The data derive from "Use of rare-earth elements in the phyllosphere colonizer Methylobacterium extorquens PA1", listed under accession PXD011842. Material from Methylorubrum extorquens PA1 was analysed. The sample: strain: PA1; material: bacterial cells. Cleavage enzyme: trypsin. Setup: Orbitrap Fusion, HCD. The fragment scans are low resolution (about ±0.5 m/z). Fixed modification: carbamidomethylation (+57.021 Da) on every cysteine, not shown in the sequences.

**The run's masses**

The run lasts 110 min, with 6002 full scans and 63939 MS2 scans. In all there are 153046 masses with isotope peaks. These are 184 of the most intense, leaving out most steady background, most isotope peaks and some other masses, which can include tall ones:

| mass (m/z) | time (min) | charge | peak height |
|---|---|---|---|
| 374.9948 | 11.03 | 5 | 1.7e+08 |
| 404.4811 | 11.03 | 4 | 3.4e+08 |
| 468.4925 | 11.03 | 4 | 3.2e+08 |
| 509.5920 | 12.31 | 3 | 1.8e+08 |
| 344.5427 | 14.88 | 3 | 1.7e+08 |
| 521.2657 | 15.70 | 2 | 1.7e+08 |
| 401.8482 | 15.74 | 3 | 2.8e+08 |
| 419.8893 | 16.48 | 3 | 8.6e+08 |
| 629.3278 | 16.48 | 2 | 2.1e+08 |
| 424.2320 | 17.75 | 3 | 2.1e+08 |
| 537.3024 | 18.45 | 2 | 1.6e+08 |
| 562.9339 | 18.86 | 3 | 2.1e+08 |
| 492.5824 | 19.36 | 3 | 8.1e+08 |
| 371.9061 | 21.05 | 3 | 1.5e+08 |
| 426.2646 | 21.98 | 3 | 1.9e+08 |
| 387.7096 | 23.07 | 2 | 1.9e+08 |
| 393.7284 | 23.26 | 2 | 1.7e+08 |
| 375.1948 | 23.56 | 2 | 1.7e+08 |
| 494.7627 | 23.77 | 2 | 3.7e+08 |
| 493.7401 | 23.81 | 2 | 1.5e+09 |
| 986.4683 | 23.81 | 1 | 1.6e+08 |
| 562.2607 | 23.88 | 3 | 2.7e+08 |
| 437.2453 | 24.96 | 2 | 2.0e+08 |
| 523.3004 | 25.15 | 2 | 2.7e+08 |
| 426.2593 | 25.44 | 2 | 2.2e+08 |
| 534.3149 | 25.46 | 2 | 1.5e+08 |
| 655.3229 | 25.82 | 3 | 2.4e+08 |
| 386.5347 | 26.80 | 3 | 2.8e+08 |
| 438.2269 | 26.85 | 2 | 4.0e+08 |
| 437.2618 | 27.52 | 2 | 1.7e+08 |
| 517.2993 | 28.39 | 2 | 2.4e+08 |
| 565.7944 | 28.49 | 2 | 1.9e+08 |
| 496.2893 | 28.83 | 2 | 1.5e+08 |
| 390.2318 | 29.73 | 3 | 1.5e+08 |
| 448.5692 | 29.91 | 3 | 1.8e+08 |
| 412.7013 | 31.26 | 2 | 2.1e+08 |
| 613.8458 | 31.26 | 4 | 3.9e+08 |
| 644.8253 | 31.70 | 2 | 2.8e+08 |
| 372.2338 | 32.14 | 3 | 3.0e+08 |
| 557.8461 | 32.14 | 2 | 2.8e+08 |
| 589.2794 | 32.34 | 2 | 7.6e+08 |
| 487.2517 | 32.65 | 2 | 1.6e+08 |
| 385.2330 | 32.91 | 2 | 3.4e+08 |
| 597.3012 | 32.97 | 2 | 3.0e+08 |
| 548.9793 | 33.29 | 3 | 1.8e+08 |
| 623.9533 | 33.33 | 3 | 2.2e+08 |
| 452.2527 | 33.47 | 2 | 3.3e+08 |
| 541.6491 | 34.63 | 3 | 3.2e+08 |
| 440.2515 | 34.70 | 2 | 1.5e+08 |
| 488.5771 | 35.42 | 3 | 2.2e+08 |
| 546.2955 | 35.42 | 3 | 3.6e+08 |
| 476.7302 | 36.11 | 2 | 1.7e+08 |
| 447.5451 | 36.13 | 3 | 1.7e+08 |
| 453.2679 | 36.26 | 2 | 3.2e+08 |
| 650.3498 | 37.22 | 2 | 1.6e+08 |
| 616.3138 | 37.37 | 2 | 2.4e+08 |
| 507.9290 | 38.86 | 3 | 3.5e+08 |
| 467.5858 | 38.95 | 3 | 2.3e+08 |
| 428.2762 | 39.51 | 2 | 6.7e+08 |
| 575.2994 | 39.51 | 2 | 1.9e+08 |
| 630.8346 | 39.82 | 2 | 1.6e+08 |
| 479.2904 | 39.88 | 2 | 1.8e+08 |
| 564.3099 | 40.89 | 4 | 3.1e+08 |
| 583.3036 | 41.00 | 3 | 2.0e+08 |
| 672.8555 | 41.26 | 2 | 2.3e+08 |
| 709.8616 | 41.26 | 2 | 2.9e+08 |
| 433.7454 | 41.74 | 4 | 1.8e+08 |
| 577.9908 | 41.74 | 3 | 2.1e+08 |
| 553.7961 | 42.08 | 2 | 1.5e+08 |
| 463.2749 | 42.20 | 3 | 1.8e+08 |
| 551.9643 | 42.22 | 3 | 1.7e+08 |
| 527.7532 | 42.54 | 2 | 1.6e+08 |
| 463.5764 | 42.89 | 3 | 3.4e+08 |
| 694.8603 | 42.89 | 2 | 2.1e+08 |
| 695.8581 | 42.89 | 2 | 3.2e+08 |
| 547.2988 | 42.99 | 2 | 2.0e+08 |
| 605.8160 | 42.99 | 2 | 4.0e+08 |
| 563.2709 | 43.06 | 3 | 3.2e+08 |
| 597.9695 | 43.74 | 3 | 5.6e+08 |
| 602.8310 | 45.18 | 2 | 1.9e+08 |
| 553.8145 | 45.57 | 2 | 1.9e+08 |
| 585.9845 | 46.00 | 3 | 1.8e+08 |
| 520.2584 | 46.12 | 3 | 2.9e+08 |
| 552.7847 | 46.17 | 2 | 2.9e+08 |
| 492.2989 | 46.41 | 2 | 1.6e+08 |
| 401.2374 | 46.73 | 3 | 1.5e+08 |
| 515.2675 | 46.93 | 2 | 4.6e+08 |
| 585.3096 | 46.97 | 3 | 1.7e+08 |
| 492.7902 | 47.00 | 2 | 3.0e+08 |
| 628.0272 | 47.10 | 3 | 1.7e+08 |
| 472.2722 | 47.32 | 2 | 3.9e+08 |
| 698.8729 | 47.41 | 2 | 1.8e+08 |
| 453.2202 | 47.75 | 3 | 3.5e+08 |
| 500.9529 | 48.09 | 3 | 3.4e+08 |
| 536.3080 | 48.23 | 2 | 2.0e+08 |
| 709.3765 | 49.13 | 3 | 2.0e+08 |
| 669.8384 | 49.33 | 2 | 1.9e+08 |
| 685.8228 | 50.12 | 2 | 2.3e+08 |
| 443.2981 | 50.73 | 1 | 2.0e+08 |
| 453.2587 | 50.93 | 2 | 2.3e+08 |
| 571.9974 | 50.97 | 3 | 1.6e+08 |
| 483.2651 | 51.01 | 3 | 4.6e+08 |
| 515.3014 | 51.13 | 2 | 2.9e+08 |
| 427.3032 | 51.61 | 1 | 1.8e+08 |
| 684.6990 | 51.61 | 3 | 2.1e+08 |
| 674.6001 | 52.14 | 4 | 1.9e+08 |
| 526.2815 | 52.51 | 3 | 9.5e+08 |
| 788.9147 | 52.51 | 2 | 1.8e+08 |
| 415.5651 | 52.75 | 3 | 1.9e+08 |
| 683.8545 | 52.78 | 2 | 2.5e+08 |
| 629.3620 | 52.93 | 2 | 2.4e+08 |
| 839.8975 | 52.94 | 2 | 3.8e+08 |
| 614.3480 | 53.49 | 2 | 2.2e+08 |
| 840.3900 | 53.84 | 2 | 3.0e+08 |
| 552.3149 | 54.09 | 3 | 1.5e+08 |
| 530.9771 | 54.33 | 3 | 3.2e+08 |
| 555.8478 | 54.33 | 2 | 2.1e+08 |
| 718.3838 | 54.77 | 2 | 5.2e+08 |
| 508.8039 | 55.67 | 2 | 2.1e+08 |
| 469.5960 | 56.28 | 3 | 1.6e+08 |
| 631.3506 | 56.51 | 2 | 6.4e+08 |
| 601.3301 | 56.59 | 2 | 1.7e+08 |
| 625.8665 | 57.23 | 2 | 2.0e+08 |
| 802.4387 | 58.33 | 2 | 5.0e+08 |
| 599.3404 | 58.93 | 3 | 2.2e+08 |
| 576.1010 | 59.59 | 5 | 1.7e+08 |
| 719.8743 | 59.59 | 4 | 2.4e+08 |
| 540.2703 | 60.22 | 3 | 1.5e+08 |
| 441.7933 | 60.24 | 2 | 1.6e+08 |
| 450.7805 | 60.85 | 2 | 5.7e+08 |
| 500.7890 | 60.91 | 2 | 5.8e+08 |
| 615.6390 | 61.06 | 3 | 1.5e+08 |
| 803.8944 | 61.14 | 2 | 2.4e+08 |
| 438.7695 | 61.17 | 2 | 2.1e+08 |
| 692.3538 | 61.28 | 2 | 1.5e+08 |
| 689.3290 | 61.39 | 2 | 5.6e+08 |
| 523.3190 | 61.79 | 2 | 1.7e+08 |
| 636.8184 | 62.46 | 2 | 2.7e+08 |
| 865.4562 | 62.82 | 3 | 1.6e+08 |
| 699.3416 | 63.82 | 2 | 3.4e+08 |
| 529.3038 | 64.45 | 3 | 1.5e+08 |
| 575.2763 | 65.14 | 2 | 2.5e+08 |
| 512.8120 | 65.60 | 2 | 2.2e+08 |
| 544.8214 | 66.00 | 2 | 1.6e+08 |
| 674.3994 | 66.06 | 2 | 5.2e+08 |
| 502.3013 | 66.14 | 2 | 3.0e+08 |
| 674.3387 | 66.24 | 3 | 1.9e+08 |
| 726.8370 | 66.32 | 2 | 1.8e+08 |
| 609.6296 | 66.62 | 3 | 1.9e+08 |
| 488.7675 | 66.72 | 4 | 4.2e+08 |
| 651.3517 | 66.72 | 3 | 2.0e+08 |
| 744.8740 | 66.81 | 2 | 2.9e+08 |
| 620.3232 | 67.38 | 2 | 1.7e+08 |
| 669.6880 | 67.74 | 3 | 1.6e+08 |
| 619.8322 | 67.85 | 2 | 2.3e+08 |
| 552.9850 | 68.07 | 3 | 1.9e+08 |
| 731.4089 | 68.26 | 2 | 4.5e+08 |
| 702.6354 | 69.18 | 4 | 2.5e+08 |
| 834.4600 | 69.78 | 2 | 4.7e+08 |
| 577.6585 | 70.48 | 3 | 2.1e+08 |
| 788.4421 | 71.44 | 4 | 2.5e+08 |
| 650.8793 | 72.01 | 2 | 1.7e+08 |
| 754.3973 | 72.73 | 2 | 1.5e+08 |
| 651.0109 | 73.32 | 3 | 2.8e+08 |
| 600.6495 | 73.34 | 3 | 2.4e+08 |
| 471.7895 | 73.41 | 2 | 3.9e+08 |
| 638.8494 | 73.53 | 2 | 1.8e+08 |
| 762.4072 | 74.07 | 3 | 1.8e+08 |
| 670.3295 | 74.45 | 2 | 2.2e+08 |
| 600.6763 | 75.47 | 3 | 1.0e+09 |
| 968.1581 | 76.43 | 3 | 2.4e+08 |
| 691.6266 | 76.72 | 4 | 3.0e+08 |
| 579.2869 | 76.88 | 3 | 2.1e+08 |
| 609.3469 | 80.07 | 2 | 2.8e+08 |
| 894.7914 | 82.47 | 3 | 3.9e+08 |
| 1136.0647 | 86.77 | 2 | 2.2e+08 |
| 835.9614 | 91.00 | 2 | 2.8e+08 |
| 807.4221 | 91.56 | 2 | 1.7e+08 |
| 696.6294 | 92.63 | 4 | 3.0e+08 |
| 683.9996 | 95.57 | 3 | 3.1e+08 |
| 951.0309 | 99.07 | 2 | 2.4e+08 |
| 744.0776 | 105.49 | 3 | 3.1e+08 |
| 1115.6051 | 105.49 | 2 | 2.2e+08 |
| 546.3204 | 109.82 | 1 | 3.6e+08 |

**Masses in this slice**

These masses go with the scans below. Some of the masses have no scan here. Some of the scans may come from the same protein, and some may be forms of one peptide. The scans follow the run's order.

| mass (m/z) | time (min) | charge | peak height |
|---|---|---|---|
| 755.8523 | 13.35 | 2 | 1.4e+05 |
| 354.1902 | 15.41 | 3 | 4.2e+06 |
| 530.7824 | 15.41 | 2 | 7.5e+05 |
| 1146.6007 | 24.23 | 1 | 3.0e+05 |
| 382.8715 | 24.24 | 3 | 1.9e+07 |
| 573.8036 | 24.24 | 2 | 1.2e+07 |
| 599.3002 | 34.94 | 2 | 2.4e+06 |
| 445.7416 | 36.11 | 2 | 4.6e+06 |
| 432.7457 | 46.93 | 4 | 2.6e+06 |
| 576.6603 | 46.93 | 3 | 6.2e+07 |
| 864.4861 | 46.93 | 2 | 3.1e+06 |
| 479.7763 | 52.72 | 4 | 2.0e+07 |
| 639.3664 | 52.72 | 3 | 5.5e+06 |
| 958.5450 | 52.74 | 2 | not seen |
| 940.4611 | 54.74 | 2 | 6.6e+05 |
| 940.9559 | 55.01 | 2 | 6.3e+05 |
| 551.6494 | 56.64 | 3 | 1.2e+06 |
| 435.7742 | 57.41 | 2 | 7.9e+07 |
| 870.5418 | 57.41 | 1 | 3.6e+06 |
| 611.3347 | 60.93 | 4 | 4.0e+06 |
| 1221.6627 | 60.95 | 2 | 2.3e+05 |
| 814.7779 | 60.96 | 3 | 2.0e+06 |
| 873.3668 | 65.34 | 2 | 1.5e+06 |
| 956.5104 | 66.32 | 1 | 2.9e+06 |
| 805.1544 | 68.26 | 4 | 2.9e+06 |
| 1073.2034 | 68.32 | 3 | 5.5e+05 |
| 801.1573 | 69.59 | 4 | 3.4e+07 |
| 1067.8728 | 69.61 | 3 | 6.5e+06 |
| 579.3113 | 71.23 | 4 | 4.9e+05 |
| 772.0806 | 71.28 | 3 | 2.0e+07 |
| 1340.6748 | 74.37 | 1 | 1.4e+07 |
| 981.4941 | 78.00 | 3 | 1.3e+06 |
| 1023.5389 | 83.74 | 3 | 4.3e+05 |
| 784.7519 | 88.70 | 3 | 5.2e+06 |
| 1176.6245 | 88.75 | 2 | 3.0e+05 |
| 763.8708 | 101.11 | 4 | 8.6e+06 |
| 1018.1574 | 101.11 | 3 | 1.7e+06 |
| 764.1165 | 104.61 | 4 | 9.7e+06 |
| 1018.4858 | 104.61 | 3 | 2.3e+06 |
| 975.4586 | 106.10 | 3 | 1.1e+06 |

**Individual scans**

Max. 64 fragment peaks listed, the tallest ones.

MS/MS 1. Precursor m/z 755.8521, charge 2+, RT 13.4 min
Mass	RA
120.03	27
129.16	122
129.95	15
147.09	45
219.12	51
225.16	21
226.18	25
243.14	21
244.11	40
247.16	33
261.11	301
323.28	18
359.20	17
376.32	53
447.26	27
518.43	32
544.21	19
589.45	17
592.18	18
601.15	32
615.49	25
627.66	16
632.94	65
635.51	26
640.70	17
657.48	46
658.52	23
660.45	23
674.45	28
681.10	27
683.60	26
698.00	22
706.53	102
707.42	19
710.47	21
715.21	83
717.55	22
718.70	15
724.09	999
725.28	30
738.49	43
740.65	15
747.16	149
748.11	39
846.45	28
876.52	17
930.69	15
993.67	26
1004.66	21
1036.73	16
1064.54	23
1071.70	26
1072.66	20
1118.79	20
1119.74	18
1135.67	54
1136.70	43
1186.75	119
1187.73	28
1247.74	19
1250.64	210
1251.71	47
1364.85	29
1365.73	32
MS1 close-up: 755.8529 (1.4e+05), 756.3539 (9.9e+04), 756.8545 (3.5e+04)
Peptide call: VFQGEREM[+15.9949]AADNK
Conf.: firm
Not ruled out: none
Peak annotations:
y1 147.09
y2 261.11
y3 376.32
y4 447.26
y5 518.43
y11^2+ 632.94
y12^2+ 706.53
b2 247.16
b6 717.55
b7 846.45
b8 993.67
b9 1064.54
b10 1135.67
b11 1250.64
b12 1364.85
y1-H2O 129.16
y2-H2O 243.14
y2-NH3 244.11
a2 219.12
parent-H2O^2+ 747.16
imm. F 120.03
b11 isotope 1251.71

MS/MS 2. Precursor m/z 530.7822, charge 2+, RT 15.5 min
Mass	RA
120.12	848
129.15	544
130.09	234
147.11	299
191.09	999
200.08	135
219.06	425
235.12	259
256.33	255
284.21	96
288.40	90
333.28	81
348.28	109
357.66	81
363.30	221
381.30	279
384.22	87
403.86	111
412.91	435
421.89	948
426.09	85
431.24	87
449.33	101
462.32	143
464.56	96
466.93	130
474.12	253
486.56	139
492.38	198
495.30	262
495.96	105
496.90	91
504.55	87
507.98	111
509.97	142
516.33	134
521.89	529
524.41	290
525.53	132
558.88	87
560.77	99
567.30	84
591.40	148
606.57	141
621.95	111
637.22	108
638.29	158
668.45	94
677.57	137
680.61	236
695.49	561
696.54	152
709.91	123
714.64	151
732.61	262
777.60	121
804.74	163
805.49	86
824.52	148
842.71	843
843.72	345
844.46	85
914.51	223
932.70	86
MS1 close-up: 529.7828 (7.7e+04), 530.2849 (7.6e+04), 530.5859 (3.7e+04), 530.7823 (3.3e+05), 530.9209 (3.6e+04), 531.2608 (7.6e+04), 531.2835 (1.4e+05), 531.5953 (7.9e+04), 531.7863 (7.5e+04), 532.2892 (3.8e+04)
Peptide call: AFFGKEPHK
Conf.: firm
Not ruled out: none
Peak annotations:
y1 147.11
y2 284.21
y3 381.30
y5 638.29
y6 695.49
y7 842.71
y7^2+ 421.89
y8^2+ 495.30
b2 219.06
b7 777.60
b8 914.51
y1-H2O 129.15
y3-H2O 363.30
y7-H2O 824.52
a2 191.09
b3-H2O or y6^2+ 348.28
parent-H2O^2+ 521.89
imm. F 120.12
y6 isotope 696.54
y7 isotope 843.72

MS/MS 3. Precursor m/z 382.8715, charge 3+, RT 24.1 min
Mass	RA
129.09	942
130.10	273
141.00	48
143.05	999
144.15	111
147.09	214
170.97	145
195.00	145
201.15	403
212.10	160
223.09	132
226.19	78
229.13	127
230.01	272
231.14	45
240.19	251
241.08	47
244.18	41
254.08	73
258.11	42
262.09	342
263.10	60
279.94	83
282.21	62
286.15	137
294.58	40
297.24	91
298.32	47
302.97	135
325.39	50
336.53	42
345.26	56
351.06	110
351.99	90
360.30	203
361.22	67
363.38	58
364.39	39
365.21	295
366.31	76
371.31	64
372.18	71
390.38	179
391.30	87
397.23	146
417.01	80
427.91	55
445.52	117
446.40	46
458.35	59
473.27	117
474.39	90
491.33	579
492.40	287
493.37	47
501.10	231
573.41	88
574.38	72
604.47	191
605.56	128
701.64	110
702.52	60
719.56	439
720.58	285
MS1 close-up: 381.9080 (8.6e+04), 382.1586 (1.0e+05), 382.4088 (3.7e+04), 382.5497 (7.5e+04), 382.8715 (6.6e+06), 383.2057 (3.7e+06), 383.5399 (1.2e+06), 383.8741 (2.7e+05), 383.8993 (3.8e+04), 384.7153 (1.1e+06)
Peptide call: EQGIDLTKDK
Conf.: firm
Not ruled out: none
Peak annotations:
y1 147.09
y2 262.09
y3 390.38
y4 491.33
y5 604.47
y5^2+ 302.97
y6 719.56
y6^2+ 360.30
y7^2+ 417.01
y8^2+ 445.52
b2 258.11
y1-H2O 129.09
y2-H2O 244.18
y4-H2O 473.27
b2-H2O 240.19
b3-H2O or y8^3+ 297.24

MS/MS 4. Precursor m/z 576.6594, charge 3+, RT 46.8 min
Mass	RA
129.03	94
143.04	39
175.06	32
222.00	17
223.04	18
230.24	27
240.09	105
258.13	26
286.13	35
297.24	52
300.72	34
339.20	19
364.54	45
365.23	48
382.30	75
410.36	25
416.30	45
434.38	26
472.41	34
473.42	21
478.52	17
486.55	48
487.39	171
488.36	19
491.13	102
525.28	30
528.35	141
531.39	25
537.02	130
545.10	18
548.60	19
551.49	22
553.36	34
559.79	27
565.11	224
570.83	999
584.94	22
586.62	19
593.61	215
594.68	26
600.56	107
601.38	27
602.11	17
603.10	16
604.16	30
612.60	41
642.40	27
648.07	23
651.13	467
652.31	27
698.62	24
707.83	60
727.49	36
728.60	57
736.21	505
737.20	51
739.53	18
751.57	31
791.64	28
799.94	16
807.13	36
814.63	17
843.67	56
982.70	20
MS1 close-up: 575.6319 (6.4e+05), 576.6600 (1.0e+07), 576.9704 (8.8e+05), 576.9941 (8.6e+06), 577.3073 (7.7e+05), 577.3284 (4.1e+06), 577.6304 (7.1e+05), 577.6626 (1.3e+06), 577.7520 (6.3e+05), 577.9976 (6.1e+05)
Compared with scan 3, this peptide measures about 581.36 Da heavier. The peaks in common include that scan's b2. Moved by the same mass, divided by the ion's charge: that scan's y1 to 728.60 (y6 here), y2 to 843.67 (y7 here), y5^2+ to 593.61 (y10^2+ here), y6^2+ to 651.13 (y11^2+ here), y8^2+ to 736.21 (y13^2+ here).
Peptide call: EQGIDLTKDKLALQR
Conf.: firm
Not ruled out: none
Peak annotations:
y3 416.30
y4 487.39
y5 600.56
y6 728.60
y7 843.67
y8^2+ 486.55
y9^2+ 537.02
y10^2+ 593.61
y11^2+ 651.13
y13^2+ 736.21
y13^3+ 491.13
b2 258.13
b10^2+ 565.11
b2-H2O 240.09
b3-H2O 297.24
b4-H2O 410.36
b5-H2O 525.28
a2 230.24
parent-H2O^3+ 570.83
y4 isotope 488.36
y5 isotope 601.38

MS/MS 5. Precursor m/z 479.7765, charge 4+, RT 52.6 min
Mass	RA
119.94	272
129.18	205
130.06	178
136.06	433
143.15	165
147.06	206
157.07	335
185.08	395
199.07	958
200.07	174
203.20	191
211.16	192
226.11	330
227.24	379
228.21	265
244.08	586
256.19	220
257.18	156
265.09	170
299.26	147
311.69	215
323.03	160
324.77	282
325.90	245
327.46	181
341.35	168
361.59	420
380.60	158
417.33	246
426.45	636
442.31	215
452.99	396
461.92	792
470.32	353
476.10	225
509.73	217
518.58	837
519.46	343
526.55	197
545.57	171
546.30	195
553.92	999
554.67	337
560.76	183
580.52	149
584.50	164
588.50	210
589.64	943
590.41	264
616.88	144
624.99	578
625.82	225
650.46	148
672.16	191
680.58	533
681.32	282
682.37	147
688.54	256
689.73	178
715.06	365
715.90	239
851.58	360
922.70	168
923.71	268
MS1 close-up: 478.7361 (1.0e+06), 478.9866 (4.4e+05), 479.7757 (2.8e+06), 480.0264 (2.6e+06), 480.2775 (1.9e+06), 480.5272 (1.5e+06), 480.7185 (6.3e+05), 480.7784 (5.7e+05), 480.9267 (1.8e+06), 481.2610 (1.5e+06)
Peptide call: IINEPTAAALAYGLDKKK
Conf.: firm
Not ruled out: none
Peak annotations:
y1 147.06
y6 688.54
y7 851.58
y7^2+ 426.45
y8 922.70
y8^2+ 461.92
y10^2+ 553.92
y11^2+ 589.64
y12^2+ 624.99
b2 227.24
b3 341.35
b4 470.32
y1-H2O 129.18
b6-H2O 650.46
a2 199.07
y9^2+ or y4 518.58
imm. Y 136.06

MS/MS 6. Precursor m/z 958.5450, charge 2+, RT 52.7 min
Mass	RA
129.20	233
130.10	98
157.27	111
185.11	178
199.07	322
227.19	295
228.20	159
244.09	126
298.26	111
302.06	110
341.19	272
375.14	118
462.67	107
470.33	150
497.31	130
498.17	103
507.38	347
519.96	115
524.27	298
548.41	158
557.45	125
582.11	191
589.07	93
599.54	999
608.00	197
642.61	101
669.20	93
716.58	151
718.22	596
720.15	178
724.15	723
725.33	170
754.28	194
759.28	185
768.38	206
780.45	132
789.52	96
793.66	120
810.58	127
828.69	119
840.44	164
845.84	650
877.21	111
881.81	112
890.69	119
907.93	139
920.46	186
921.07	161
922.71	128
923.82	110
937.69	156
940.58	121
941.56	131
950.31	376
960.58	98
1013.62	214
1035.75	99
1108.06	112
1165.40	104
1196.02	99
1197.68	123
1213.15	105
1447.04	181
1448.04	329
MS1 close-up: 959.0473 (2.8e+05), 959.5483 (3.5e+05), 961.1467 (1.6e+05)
The same neutral mass as scan 5, in a different charge state and at about the same time. Recurring here: that scan's b2, b3, b4 and y8.
Peptide call: IINEPTAAALAYGLDKKK
Conf.: good
Not ruled out: none
Peak annotations:
y8 922.71
y9 1035.75
y14 1447.04
y14^2+ 724.15
y16^2+ 845.84
b2 227.19
b3 341.19
b4 470.33
b8 810.58
y1-H2O 129.20
a2 199.07

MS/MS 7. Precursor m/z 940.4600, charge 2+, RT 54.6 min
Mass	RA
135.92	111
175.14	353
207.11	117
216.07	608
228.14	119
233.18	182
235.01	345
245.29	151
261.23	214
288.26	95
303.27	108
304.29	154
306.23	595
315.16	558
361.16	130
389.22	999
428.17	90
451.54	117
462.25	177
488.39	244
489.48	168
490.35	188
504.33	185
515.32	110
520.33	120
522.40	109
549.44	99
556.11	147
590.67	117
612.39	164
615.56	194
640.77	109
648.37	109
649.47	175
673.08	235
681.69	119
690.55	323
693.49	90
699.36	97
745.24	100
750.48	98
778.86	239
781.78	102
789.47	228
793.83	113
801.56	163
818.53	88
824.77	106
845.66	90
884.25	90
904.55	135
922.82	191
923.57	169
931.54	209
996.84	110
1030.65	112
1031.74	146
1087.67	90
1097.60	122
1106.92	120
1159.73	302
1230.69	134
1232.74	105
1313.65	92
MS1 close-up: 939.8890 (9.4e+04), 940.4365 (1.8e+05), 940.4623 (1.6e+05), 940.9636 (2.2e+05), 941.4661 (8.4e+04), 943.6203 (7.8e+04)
Peptide call: SQVFSTAEDNQNAVTIR
Conf.: firm
Not ruled out: none
Peak annotations:
y1 175.14
y2 288.26
y3 389.22
y4 488.39
y7 801.56
y9 1030.65
y10 1159.73
y11 1230.69
b2 216.07
b3 315.16
b4 462.25
y12-H2O 1313.65
parent-H2O^2+ 931.54

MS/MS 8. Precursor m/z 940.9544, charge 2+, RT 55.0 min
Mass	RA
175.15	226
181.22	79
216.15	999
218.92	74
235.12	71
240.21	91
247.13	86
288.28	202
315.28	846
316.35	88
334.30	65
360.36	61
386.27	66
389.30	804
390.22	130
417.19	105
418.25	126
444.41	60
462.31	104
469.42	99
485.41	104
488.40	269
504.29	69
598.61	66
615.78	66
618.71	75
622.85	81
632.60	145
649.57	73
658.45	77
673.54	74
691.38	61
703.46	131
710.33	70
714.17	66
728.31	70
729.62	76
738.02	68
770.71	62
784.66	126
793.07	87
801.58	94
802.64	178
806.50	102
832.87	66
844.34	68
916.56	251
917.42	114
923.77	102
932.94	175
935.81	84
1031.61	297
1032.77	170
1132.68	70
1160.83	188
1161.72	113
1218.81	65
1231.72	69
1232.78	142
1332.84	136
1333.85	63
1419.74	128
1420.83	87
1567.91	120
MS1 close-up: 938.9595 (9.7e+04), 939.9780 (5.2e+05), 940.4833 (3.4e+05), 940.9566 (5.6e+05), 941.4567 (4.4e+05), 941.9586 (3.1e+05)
Compared with scan 7, this peptide measures about 0.99 Da heavier. The peaks in common include scan 7's b2, b3, b4, y1, y2, y3, y4 and y7.
Peptide call: SQVFSTAEDN[+0.9840]QNAVTIR
Conf.: fair
Not ruled out: SQVFSTAEDNQ[+0.9840]NAVTIR (speculative)
The peaks do not settle the modification site.
Peak annotations for the first candidate:
y1 175.15
y2 288.28
y3 389.30
y4 488.40
y6 673.54
y7 801.58
y8 916.56
y9 1031.61
y11 1231.72
y12 1332.84
y13 1419.74
y13^2+ 710.33
b2 216.15
b3 315.28
b4 462.31
b4-H2O 444.41
b7-H2O 703.46
y3 isotope 390.22
y8 isotope 917.42
y9 isotope 1032.77
y12 isotope 1333.85
y13 isotope 1420.83

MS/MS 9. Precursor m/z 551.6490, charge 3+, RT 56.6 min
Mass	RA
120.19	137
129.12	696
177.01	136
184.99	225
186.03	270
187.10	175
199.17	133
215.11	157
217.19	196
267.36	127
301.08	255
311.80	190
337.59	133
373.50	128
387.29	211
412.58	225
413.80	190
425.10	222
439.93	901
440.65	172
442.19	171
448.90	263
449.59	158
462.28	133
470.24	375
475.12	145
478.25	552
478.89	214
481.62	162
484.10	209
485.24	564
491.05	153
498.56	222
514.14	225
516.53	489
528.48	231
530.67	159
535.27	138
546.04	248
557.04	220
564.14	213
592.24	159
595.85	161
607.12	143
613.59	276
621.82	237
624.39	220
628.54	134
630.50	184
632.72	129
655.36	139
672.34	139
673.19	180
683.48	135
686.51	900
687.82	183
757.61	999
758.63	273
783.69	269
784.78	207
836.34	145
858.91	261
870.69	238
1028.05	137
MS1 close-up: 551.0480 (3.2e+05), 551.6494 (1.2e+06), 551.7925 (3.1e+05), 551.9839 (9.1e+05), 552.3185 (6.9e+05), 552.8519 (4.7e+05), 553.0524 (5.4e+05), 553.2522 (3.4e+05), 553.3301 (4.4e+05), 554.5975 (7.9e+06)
Peptide call: [-17.0265]-QATKDAGKIAGLEVLR
Conf.: firm
Not ruled out: none
Peak annotations:
y3 387.29
y4 516.53
y6 686.51
y7 757.61
y8 870.69
y10^2+ 528.48
y11^2+ 564.14
y12^2+ 621.82
b4 412.58
b7 655.36
b8 783.69
b9^2+ 448.90
b14^2+ 683.48
b9-H2O^2+ 439.93
parent-H2O^3+ 546.04
y7 isotope 758.63

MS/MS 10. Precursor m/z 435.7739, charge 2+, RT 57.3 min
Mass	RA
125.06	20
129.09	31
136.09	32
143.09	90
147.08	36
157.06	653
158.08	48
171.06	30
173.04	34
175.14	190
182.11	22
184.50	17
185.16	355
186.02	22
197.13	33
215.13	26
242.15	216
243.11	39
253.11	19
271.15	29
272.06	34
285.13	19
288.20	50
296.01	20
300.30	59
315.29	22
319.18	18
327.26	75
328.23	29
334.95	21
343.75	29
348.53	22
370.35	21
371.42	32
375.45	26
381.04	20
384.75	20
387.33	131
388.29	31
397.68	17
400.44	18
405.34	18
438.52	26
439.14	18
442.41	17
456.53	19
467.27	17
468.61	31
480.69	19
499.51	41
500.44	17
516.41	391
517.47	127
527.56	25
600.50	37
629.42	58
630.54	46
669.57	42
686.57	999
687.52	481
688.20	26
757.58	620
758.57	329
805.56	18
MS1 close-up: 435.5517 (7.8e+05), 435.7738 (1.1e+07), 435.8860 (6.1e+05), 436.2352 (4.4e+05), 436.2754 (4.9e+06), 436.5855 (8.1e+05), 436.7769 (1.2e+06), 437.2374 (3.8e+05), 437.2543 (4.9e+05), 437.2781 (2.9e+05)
Against scan 9, this peptide measures about 782.39 Da lighter. Recurring here: scan 9's y3, y4, y6 and y7.
Peptide call: IAGLEVLR
Conf.: firm
Not ruled out: none
Peak annotations:
y1 175.14
y2 288.20
y3 387.33
y4 516.41
y5 629.42
y5^2+ 315.29
y6 686.57
y6^2+ 343.75
y7 757.58
b2 185.16
b3 242.15
a2 157.06
a4 327.26
y3 isotope 388.29
y4 isotope 517.47
y6 isotope 687.52
y7 isotope 758.57

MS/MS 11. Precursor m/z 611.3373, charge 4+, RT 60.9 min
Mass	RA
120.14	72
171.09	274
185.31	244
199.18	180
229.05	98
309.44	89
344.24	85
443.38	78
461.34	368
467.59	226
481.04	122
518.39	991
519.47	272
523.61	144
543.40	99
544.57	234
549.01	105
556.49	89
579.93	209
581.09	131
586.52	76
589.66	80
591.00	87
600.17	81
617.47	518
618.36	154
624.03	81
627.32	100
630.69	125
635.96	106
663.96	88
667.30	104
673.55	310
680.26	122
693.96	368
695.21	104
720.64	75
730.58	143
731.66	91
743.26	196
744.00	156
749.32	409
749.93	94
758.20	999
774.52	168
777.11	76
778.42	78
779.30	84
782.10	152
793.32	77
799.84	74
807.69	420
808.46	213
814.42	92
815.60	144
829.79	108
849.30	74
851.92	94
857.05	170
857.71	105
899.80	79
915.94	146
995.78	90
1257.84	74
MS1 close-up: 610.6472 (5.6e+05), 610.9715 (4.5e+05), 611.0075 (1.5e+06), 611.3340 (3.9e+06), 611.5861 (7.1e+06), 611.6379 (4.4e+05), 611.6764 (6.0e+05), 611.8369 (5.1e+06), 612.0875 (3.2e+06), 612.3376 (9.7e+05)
Peptide call: KALKDAGVSASEIDEVVLVGGQTR
Conf.: good
Not ruled out: none
Peak annotations:
y4 461.34
y5 518.39
y6 617.47
y6^2+ 309.44
y7 730.58
b5 556.49
b13^2+ 635.96
b15^2+ 758.20
b16^2+ 807.69
b17^2+ 857.05
y4-H2O 443.38
y18-H2O^2+ 899.80
y5 isotope 519.47
y6 isotope 618.36

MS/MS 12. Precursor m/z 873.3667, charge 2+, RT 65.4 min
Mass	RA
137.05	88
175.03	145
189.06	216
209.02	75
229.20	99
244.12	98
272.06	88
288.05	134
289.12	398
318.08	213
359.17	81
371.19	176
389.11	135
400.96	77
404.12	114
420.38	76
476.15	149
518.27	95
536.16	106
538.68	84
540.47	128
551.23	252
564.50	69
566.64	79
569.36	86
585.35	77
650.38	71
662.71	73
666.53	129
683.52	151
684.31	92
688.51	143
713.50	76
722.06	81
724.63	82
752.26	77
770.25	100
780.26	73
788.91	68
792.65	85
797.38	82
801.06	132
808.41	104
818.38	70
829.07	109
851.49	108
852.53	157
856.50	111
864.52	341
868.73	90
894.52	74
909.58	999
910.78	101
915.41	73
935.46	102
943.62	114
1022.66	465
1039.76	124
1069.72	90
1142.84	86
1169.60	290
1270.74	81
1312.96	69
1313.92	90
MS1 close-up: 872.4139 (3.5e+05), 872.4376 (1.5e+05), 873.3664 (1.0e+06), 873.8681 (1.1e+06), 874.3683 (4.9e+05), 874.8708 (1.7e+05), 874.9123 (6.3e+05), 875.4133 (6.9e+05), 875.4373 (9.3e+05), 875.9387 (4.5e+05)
Peptide call: STN[+0.9840]GDTFLGGEDFDNR
Conf.: good
Not ruled out: none
Peak annotations:
y1 175.03
y2 289.12
y3 404.12
y4 551.23
y7 852.53
y8 909.58
y9 1022.66
y10 1169.60
y10^2+ 585.35
y11 1270.74
y13^2+ 722.06
b2 189.06
b5 476.15
b9 894.52
y2-NH3 272.06
parent-H2O^2+ 864.52

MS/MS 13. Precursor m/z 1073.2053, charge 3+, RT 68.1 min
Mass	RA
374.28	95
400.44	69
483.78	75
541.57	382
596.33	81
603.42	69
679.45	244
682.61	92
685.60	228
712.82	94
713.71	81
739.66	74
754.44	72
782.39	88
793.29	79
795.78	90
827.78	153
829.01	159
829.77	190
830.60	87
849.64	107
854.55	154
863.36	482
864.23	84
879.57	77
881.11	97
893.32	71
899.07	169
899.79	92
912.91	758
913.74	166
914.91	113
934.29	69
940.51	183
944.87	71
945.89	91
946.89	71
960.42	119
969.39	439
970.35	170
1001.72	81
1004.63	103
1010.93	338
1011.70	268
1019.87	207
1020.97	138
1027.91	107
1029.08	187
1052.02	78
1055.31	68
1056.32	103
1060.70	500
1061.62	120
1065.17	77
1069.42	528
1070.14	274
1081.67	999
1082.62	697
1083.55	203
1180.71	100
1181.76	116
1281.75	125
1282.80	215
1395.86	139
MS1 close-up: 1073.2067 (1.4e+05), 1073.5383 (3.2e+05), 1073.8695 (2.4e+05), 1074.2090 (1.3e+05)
Peptide call: M[+15.9949]KETAESHLGQPVTQAVITVPAYFNDAQR
Conf.: good
Not ruled out: none
Peak annotations:
y3 374.28
y5 603.42
y9 1081.67
y9^2+ 541.57
y10 1180.71
y11 1281.75
b7 793.29
b13^2+ 712.82
b15^2+ 827.78
b16^2+ 863.36
b17^2+ 912.91
b18^2+ 969.39
b19^2+ 1019.87
b20^2+ 1069.42
b14-H2O^2+ 754.44
b19-H2O^2+ or b19-NH3^2+ 1010.93
y9 isotope 1082.62

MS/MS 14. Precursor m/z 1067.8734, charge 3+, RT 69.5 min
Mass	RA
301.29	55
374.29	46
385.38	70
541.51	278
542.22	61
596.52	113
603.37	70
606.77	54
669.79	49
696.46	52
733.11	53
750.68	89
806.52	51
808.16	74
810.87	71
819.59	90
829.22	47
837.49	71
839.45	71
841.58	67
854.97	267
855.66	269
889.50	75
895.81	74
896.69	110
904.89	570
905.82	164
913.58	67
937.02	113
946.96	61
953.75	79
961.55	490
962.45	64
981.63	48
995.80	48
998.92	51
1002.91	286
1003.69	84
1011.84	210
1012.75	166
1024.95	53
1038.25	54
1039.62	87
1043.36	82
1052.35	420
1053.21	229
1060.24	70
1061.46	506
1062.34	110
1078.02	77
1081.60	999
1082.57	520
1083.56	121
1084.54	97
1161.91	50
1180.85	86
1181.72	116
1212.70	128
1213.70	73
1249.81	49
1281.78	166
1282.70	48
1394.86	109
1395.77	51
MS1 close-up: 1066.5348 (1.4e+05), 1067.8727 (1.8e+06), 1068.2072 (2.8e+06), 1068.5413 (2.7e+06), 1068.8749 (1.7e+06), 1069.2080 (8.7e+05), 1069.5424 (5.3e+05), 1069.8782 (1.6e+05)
Relative to scan 13, this peptide measures about 16.00 Da lighter. Recurring here: scan 13's y3, y5, y9, y9^2+, y10 and y11. Moved by the same mass, divided by the ion's charge: scan 13's b15^2+ to 819.59, b16^2+ to 854.97, b19^2+ to 1011.84, b20^2+ to 1061.46.
Peptide call: MKETAESHLGQPVTQAVITVPAYFNDAQR
Conf.: good
Not ruled out: none
Peak annotations:
y3 374.29
y5 603.37
y7 913.58
y9 1081.60
y9^2+ 541.51
y10 1180.85
y11 1281.78
y12 1394.86
y18^2+ 995.80
b11 1212.70
b15^2+ 819.59
b16^2+ 854.97
b19^2+ 1011.84
b20^2+ 1061.46
b19-H2O^2+ 1002.91
b20-H2O^2+ 1052.35
b17^2+ or y25^3+ 904.89
y9 isotope 1082.57
b11 isotope 1213.70
y11 isotope 1282.70
y12 isotope 1395.77

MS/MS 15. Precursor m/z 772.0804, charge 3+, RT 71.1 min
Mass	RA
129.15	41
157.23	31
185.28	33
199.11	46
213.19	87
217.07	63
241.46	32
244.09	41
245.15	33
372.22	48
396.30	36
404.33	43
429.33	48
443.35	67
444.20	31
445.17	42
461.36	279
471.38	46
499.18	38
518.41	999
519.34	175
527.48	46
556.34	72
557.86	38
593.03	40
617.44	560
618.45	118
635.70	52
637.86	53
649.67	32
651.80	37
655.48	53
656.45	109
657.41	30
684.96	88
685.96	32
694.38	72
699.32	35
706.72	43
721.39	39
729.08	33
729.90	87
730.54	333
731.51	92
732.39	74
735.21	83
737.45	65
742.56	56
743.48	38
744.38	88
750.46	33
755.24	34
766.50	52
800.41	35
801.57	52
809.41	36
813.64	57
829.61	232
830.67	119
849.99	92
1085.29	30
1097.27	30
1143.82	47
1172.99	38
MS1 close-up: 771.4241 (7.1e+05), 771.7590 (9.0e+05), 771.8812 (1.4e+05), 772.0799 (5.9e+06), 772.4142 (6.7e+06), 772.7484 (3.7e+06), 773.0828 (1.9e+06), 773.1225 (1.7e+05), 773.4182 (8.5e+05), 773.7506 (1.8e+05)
Relative to scan 11, this peptide measures about 128.10 Da lighter. Shared peaks include scan 11's y4, y5, y6 and y7.
Peptide call: ALKDAGVSASEIDEVVLVGGQTR
Conf.: firm
Not ruled out: none
Peak annotations:
y3 404.33
y4 461.36
y5 518.41
y6 617.44
y7 730.54
y8 829.61
b2 185.28
b6 556.34
b7 655.48
b8 742.56
b9 813.64
y4-H2O 443.35
b14-H2O^2+ 684.96
b15-NH3^2+ 735.21
a5 471.38
y5 isotope 519.34
y6 isotope 618.45
y7 isotope 731.51

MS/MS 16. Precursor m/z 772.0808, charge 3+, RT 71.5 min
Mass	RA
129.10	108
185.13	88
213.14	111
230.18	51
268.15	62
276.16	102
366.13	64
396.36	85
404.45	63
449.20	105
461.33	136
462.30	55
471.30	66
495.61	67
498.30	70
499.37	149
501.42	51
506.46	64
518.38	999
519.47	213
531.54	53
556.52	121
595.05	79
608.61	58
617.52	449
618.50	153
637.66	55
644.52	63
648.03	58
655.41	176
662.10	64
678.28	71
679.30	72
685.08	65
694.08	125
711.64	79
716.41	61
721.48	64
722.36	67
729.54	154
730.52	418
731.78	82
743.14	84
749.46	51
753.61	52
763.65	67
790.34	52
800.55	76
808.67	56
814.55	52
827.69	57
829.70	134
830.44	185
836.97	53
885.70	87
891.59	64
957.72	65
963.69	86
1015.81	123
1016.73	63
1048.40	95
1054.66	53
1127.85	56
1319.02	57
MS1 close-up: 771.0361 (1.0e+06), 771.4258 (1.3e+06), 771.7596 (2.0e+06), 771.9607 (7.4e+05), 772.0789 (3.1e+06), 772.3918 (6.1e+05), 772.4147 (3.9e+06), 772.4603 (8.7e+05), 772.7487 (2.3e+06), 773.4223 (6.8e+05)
Same precursor as scan 15 and at about the same time. The peaks in common include scan 15's b6, b7, y3, y4, y5, y6, y7 and y8.
Peptide call: ALKDAGVSASEIDEVVLVGGQTR
Conf.: firm
Not ruled out: none
Peak annotations:
y2 276.16
y3 404.45
y4 461.33
y5 518.38
y6 617.52
y7 730.52
y8 829.70
y16^2+ 830.44
b2 185.13
b5 499.37
b6 556.52
b7 655.41
b14^2+ 694.08
y5-NH3 501.42
b11-H2O^2+ 506.46
y4 isotope 462.30
y5 isotope 519.47
y6 isotope 618.50

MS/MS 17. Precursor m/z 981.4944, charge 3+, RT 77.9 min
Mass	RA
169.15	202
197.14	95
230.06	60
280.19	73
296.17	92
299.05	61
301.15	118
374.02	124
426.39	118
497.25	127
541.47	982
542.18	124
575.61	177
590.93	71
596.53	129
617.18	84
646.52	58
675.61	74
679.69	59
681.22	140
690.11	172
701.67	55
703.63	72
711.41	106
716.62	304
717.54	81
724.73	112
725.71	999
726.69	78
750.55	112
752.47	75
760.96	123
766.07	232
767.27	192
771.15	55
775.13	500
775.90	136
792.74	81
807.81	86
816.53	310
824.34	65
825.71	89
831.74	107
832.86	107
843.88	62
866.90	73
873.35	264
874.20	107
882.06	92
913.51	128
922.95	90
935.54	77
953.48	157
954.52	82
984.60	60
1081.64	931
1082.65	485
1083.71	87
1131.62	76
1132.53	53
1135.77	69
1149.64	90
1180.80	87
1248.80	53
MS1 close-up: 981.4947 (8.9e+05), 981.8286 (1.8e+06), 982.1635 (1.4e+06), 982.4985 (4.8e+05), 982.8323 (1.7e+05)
Against scan 14, this peptide measures about 259.14 Da lighter. The peaks in common include that scan's y7, y9, y9^2+ and y10. Shifted by that mass, divided by the ion's charge: that scan's b11 to 953.48 (b9 here), b15^2+ to 690.11 (b13^2+ here), b16^2+ to 725.71 (b14^2+ here), b19^2+ to 882.06 (b17^2+ here).
Peptide call: ETAESHLGQPVTQAVITVPAYFNDAQR
Conf.: firm
Not ruled out: none
Peak annotations:
y6 750.55
y7 913.51
y8 984.60
y9 1081.64
y9^2+ 541.47
y10 1180.80
y10^2+ 590.93
b9 953.48
b11 1149.64
b11^2+ 575.61
b13^2+ 690.11
b14^2+ 725.71
b15^2+ 775.13
b16^2+ 831.74
b17^2+ 882.06
y21-H2O^2+ 1135.77
b9-H2O 935.54
b11-H2O 1131.62
b14-H2O^2+ 716.62
b15-H2O^2+ 766.07
b9 isotope 954.52
y9 isotope 1082.65

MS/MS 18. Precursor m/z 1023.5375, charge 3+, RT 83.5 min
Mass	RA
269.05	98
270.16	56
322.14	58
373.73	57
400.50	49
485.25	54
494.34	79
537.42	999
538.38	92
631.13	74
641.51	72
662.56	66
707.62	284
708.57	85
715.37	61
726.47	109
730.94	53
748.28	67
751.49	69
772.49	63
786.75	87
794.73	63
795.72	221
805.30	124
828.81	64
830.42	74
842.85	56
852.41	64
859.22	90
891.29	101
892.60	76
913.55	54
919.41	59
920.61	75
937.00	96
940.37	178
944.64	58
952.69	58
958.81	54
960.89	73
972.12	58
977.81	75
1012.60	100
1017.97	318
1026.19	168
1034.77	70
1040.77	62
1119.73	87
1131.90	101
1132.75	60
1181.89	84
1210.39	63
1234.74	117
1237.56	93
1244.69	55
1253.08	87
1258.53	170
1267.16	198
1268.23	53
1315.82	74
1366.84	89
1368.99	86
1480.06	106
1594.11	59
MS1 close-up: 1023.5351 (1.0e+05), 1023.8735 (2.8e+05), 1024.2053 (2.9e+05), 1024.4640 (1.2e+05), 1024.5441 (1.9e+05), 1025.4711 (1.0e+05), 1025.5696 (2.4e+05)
Peptide call: VFQGEREMAADNKLLGQFDLVGIPPAPR
Conf.: good
Not ruled out: none
Peak annotations:
y5 537.42
y7 707.62
y10 1034.77
y13 1366.84
y14 1480.06
b10 1119.73
b11 1234.74
b14^2+ 795.72
b17^2+ 944.64
b22^2+ 1210.39
b14-H2O^2+ 786.75
y11 or b21^2+ 1181.89
parent-H2O^3+ 1017.97
y5 isotope 538.38
y7 isotope 708.57

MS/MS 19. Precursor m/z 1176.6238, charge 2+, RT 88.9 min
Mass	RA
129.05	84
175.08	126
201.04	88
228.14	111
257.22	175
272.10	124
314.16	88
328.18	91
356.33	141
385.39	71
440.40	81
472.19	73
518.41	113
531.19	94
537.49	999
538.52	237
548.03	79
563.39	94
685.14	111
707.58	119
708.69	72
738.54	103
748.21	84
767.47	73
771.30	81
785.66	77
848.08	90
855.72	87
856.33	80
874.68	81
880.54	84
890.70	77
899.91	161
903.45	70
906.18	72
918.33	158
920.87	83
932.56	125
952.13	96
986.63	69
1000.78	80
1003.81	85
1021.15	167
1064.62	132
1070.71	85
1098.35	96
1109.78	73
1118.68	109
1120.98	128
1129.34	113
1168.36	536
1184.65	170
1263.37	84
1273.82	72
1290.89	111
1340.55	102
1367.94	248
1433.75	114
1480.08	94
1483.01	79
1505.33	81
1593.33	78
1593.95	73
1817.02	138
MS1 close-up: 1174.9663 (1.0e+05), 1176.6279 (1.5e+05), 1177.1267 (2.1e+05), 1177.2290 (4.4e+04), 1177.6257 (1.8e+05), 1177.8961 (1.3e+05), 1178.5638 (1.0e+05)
Against scan 18, the neutral mass is about 716.36 Da lighter. Recurring here: scan 18's y5, y7 and y14. Moved by the same mass: that scan's b11 to 518.41 (b5 here).
Peptide call: EMAADNKLLGQFDLVGIPPAPR
Conf.: good
Not ruled out: none
Peak annotations:
y1 175.08
y2 272.10
y4 440.40
y5 537.49
y7 707.58
y14 1480.08
y17^2+ 918.33
b5 518.41
b9 986.63
b13 1433.75
b3-H2O 314.16
b4-H2O 385.39
b8-NH3 856.33
y5 isotope 538.52

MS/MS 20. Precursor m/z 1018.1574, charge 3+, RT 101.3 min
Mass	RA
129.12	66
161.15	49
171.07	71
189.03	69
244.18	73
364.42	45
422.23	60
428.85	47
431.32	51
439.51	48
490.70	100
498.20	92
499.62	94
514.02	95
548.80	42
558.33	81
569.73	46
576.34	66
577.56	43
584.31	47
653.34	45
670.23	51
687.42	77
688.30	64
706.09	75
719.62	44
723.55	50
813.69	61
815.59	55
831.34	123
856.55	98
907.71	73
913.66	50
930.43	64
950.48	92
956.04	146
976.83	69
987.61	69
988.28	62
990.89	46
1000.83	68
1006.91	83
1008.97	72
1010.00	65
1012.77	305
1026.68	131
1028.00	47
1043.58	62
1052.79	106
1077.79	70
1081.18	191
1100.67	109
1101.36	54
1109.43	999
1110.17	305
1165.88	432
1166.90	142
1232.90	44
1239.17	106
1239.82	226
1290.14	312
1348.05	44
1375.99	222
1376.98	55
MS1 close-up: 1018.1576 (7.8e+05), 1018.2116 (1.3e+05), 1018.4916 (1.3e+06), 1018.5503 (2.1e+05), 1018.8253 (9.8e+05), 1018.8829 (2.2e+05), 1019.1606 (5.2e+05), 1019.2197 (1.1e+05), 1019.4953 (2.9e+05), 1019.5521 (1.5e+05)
Peptide call: STNGDTFLGGEDFDNRVVEYLTAEFKK
Conf.: firm
Not ruled out: none
Peak annotations:
y3 422.23
y6 723.55
y14^2+ 856.55
y16^2+ 987.61
y21^2+ 1239.17
y22^2+ 1290.14
y24^2+ 1375.99
b2 189.03
b6 576.34
b10 950.48
b17^2+ 913.66
y1-H2O 129.12
b2-H2O 171.07
b6-H2O 558.33
a2 161.15
y19^2+ or b20^2+ 1109.43
y20^2+ or b21^2+ 1165.88

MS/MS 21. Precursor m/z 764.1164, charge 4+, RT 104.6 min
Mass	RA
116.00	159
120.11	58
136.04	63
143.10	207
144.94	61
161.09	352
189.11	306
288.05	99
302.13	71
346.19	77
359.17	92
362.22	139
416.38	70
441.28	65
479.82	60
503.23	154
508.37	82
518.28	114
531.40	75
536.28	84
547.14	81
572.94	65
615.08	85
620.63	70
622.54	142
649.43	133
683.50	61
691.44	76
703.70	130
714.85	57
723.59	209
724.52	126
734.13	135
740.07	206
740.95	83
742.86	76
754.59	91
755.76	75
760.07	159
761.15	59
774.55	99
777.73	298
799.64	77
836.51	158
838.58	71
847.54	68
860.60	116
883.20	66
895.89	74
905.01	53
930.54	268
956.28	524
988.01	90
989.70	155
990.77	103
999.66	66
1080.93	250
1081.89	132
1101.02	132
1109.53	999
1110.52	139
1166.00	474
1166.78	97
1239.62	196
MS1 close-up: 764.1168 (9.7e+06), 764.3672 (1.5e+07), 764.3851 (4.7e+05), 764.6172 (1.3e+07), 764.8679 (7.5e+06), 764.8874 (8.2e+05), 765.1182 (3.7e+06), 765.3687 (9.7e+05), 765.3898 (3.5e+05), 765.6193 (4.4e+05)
Compared with scan 20, the neutral mass is about 0.99 Da heavier. Recurring here: scan 20's b2, y6, y16^2+ and y21^2+.
Peptide call: STNGDTFLGGEDFDN[+0.9840]RVVEYLTAEFKK
Conf.: good
Not ruled out: none
Peak annotations:
y5 622.54
y6 723.59
y8 999.66
y13^2+ 799.64
y15^2+ 930.54
y16^2+ 988.01
y21^2+ 1239.62
y22^3+ 860.60
y25^3+ 956.28
y26^3+ 989.70
b2 189.11
b17-H2O^2+ 905.01
a2 161.09
b8 or y7 836.51
b20^2+ or y19^2+ 1109.53
b21^2+ or y20^2+ 1166.00
parent-H2O^4+ 760.07
imm. F 120.11
imm. Y 136.04
y6 isotope 724.52

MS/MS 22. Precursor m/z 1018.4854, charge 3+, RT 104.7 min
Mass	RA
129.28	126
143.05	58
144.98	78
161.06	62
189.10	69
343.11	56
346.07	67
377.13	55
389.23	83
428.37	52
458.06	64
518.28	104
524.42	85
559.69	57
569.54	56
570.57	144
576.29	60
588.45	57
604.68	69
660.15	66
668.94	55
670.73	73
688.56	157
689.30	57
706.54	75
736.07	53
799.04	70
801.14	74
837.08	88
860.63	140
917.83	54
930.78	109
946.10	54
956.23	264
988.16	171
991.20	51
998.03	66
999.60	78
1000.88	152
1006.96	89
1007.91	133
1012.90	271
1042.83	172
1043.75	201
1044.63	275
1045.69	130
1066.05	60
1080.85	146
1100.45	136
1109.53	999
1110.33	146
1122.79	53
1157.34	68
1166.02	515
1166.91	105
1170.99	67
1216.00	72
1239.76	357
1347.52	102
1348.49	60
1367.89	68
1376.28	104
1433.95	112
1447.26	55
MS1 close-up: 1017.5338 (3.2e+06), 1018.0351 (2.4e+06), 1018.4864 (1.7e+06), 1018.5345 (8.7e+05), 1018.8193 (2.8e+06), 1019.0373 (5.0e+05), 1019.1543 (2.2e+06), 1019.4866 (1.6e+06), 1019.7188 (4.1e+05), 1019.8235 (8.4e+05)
Same neutral mass as scan 21, at another charge and at about the same time. Shared peaks include scan 21's b2, y8, y15^2+, y16^2+, y21^2+, y22^3+ and y25^3+.
Peptide call: STNGDTFLGGEDFDN[+0.9840]RVVEYLTAEFKK
Conf.: tentative
Not ruled out: none
Peak annotations:
y8 999.60
y15^2+ 930.78
y16^2+ 988.16
y18^2+ 1080.85
y21^2+ 1239.76
y22^3+ 860.63
y23^2+ 1347.52
y24^2+ 1376.28
y24^3+ 917.83
y25^3+ 956.23
b2 189.10
b6 576.29
y17-H2O^2+ 1043.75
b4-NH3 343.11
b5-NH3 458.06
a2 161.06
b20-H2O^2+ or y19-H2O^2+ 1100.45
y19^2+ or b20^2+ 1109.53
b21^2+ or y20^2+ 1166.02
parent-H2O^3+ 1012.90

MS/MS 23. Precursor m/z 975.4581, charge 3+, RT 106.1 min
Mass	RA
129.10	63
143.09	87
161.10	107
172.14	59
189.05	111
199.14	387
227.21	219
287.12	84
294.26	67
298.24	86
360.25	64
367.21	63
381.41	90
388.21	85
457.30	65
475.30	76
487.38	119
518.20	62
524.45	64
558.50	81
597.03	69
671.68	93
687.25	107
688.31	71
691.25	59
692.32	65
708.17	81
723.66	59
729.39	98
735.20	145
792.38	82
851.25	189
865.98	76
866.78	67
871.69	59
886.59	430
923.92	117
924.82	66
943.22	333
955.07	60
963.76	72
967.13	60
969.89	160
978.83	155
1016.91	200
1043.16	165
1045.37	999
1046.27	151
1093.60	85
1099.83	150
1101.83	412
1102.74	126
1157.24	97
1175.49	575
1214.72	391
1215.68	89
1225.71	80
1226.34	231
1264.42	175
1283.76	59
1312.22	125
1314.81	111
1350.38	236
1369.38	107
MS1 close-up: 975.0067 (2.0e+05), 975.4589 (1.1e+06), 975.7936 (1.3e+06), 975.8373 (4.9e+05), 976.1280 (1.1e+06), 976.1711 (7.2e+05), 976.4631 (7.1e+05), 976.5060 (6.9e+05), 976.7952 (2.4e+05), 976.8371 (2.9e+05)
Relative to scan 20, the neutral mass is about 128.10 Da lighter. Shared peaks include scan 20's b2. Shifted by that mass, divided by the ion's charge: scan 20's y3 to 294.26 (y2 here), y14^2+ to 792.38 (y13^2+ here), y16^2+ to 923.92 (y15^2+ here), y21^2+ to 1175.49 (y20^2+ here), y22^2+ to 1225.71 (y21^2+ here).
Peptide call: STNGDTFLGGEDFDNRVVEYLTAEFK
Conf.: firm
Not ruled out: none
Peak annotations:
y2 294.26
y5^2+ 298.24
y6 708.17
y7 871.69
y13^2+ 792.38
y14^2+ 865.98
y15^2+ 923.92
y17^2+ 1016.91
y18^2+ 1045.37
y19^2+ 1101.83
y20^2+ 1175.49
y21^2+ 1225.71
b2 189.05
b4 360.25
b5 475.30
b13^2+ 671.68
y1-H2O 129.10
b5-H2O 457.30
a2 161.10

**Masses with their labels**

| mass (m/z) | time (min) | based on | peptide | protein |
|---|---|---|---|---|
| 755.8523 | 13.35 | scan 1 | VFQGEREM[+15.9949]AADNK | dnaK |
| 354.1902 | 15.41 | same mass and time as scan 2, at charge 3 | AFFGKEPHK | dnaK |
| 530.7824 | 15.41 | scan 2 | AFFGKEPHK | dnaK |
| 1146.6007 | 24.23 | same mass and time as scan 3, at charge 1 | EQGIDLTKDK | dnaK |
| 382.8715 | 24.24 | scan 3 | EQGIDLTKDK | dnaK |
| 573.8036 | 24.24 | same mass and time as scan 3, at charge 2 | EQGIDLTKDK | dnaK |
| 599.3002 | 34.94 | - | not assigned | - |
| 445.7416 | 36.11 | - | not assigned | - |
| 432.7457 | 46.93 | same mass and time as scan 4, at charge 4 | EQGIDLTKDKLALQR | dnaK |
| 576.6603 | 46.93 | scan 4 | EQGIDLTKDKLALQR | dnaK |
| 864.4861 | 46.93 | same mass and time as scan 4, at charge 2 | EQGIDLTKDKLALQR | dnaK |
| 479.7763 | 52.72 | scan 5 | IINEPTAAALAYGLDKKK | dnaK |
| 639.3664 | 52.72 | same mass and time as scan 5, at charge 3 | IINEPTAAALAYGLDKKK | dnaK |
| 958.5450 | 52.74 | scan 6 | IINEPTAAALAYGLDKKK | dnaK |
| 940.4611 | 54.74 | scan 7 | SQVFSTAEDNQNAVTIR | dnaK |
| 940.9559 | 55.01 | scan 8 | SQVFSTAEDN[+0.9840]QNAVTIR (site uncertain) | dnaK |
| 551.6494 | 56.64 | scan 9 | [-17.0265]-QATKDAGKIAGLEVLR | dnaK |
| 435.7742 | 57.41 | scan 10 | IAGLEVLR | dnaK |
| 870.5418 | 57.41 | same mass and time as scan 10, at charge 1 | IAGLEVLR | dnaK |
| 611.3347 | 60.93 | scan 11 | KALKDAGVSASEIDEVVLVGGQTR | dnaK |
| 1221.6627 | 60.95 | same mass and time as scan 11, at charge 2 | KALKDAGVSASEIDEVVLVGGQTR | dnaK |
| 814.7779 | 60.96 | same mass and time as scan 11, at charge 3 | KALKDAGVSASEIDEVVLVGGQTR | dnaK |
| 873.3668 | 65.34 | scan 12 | STN[+0.9840]GDTFLGGEDFDNR | dnaK |
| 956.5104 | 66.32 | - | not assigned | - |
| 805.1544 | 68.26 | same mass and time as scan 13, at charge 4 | M[+15.9949]KETAESHLGQPVTQAVITVPAYFNDAQR | dnaK |
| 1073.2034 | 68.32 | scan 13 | M[+15.9949]KETAESHLGQPVTQAVITVPAYFNDAQR | dnaK |
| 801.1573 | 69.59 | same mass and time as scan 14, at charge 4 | MKETAESHLGQPVTQAVITVPAYFNDAQR | dnaK |
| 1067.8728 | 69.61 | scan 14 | MKETAESHLGQPVTQAVITVPAYFNDAQR | dnaK |
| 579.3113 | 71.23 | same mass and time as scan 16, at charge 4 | ALKDAGVSASEIDEVVLVGGQTR | dnaK |
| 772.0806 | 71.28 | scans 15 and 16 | ALKDAGVSASEIDEVVLVGGQTR | dnaK |
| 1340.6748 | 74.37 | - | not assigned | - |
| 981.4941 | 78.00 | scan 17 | ETAESHLGQPVTQAVITVPAYFNDAQR | dnaK |
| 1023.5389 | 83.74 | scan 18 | VFQGEREMAADNKLLGQFDLVGIPPAPR | dnaK |
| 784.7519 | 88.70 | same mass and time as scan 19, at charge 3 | EMAADNKLLGQFDLVGIPPAPR | dnaK |
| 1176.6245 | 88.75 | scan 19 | EMAADNKLLGQFDLVGIPPAPR | dnaK |
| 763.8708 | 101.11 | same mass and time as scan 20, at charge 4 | STNGDTFLGGEDFDNRVVEYLTAEFKK | dnaK |
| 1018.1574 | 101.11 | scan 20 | STNGDTFLGGEDFDNRVVEYLTAEFKK | dnaK |
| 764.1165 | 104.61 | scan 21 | STNGDTFLGGEDFDN[+0.9840]RVVEYLTAEFKK | dnaK |
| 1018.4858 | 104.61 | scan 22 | STNGDTFLGGEDFDN[+0.9840]RVVEYLTAEFKK (uncertain) | dnaK, if the peptide is right |
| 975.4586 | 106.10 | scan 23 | STNGDTFLGGEDFDNRVVEYLTAEFK | dnaK |

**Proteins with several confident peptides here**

- Scans 1, 2, 3, 4, 5, 6, 7, 8, 9, 10, 11, 12, 13, 14, 15, 16, 17, 18, 19, 20, 21 and 23: 17 peptides of Chaperone protein DnaK (dnaK, A9W6R7, Methylorubrum extorquens). These scans cover residues 123-185, 215-256, 317-340, 350-358 and 418-462 of its 639 residues. Scan 22 may belong here too.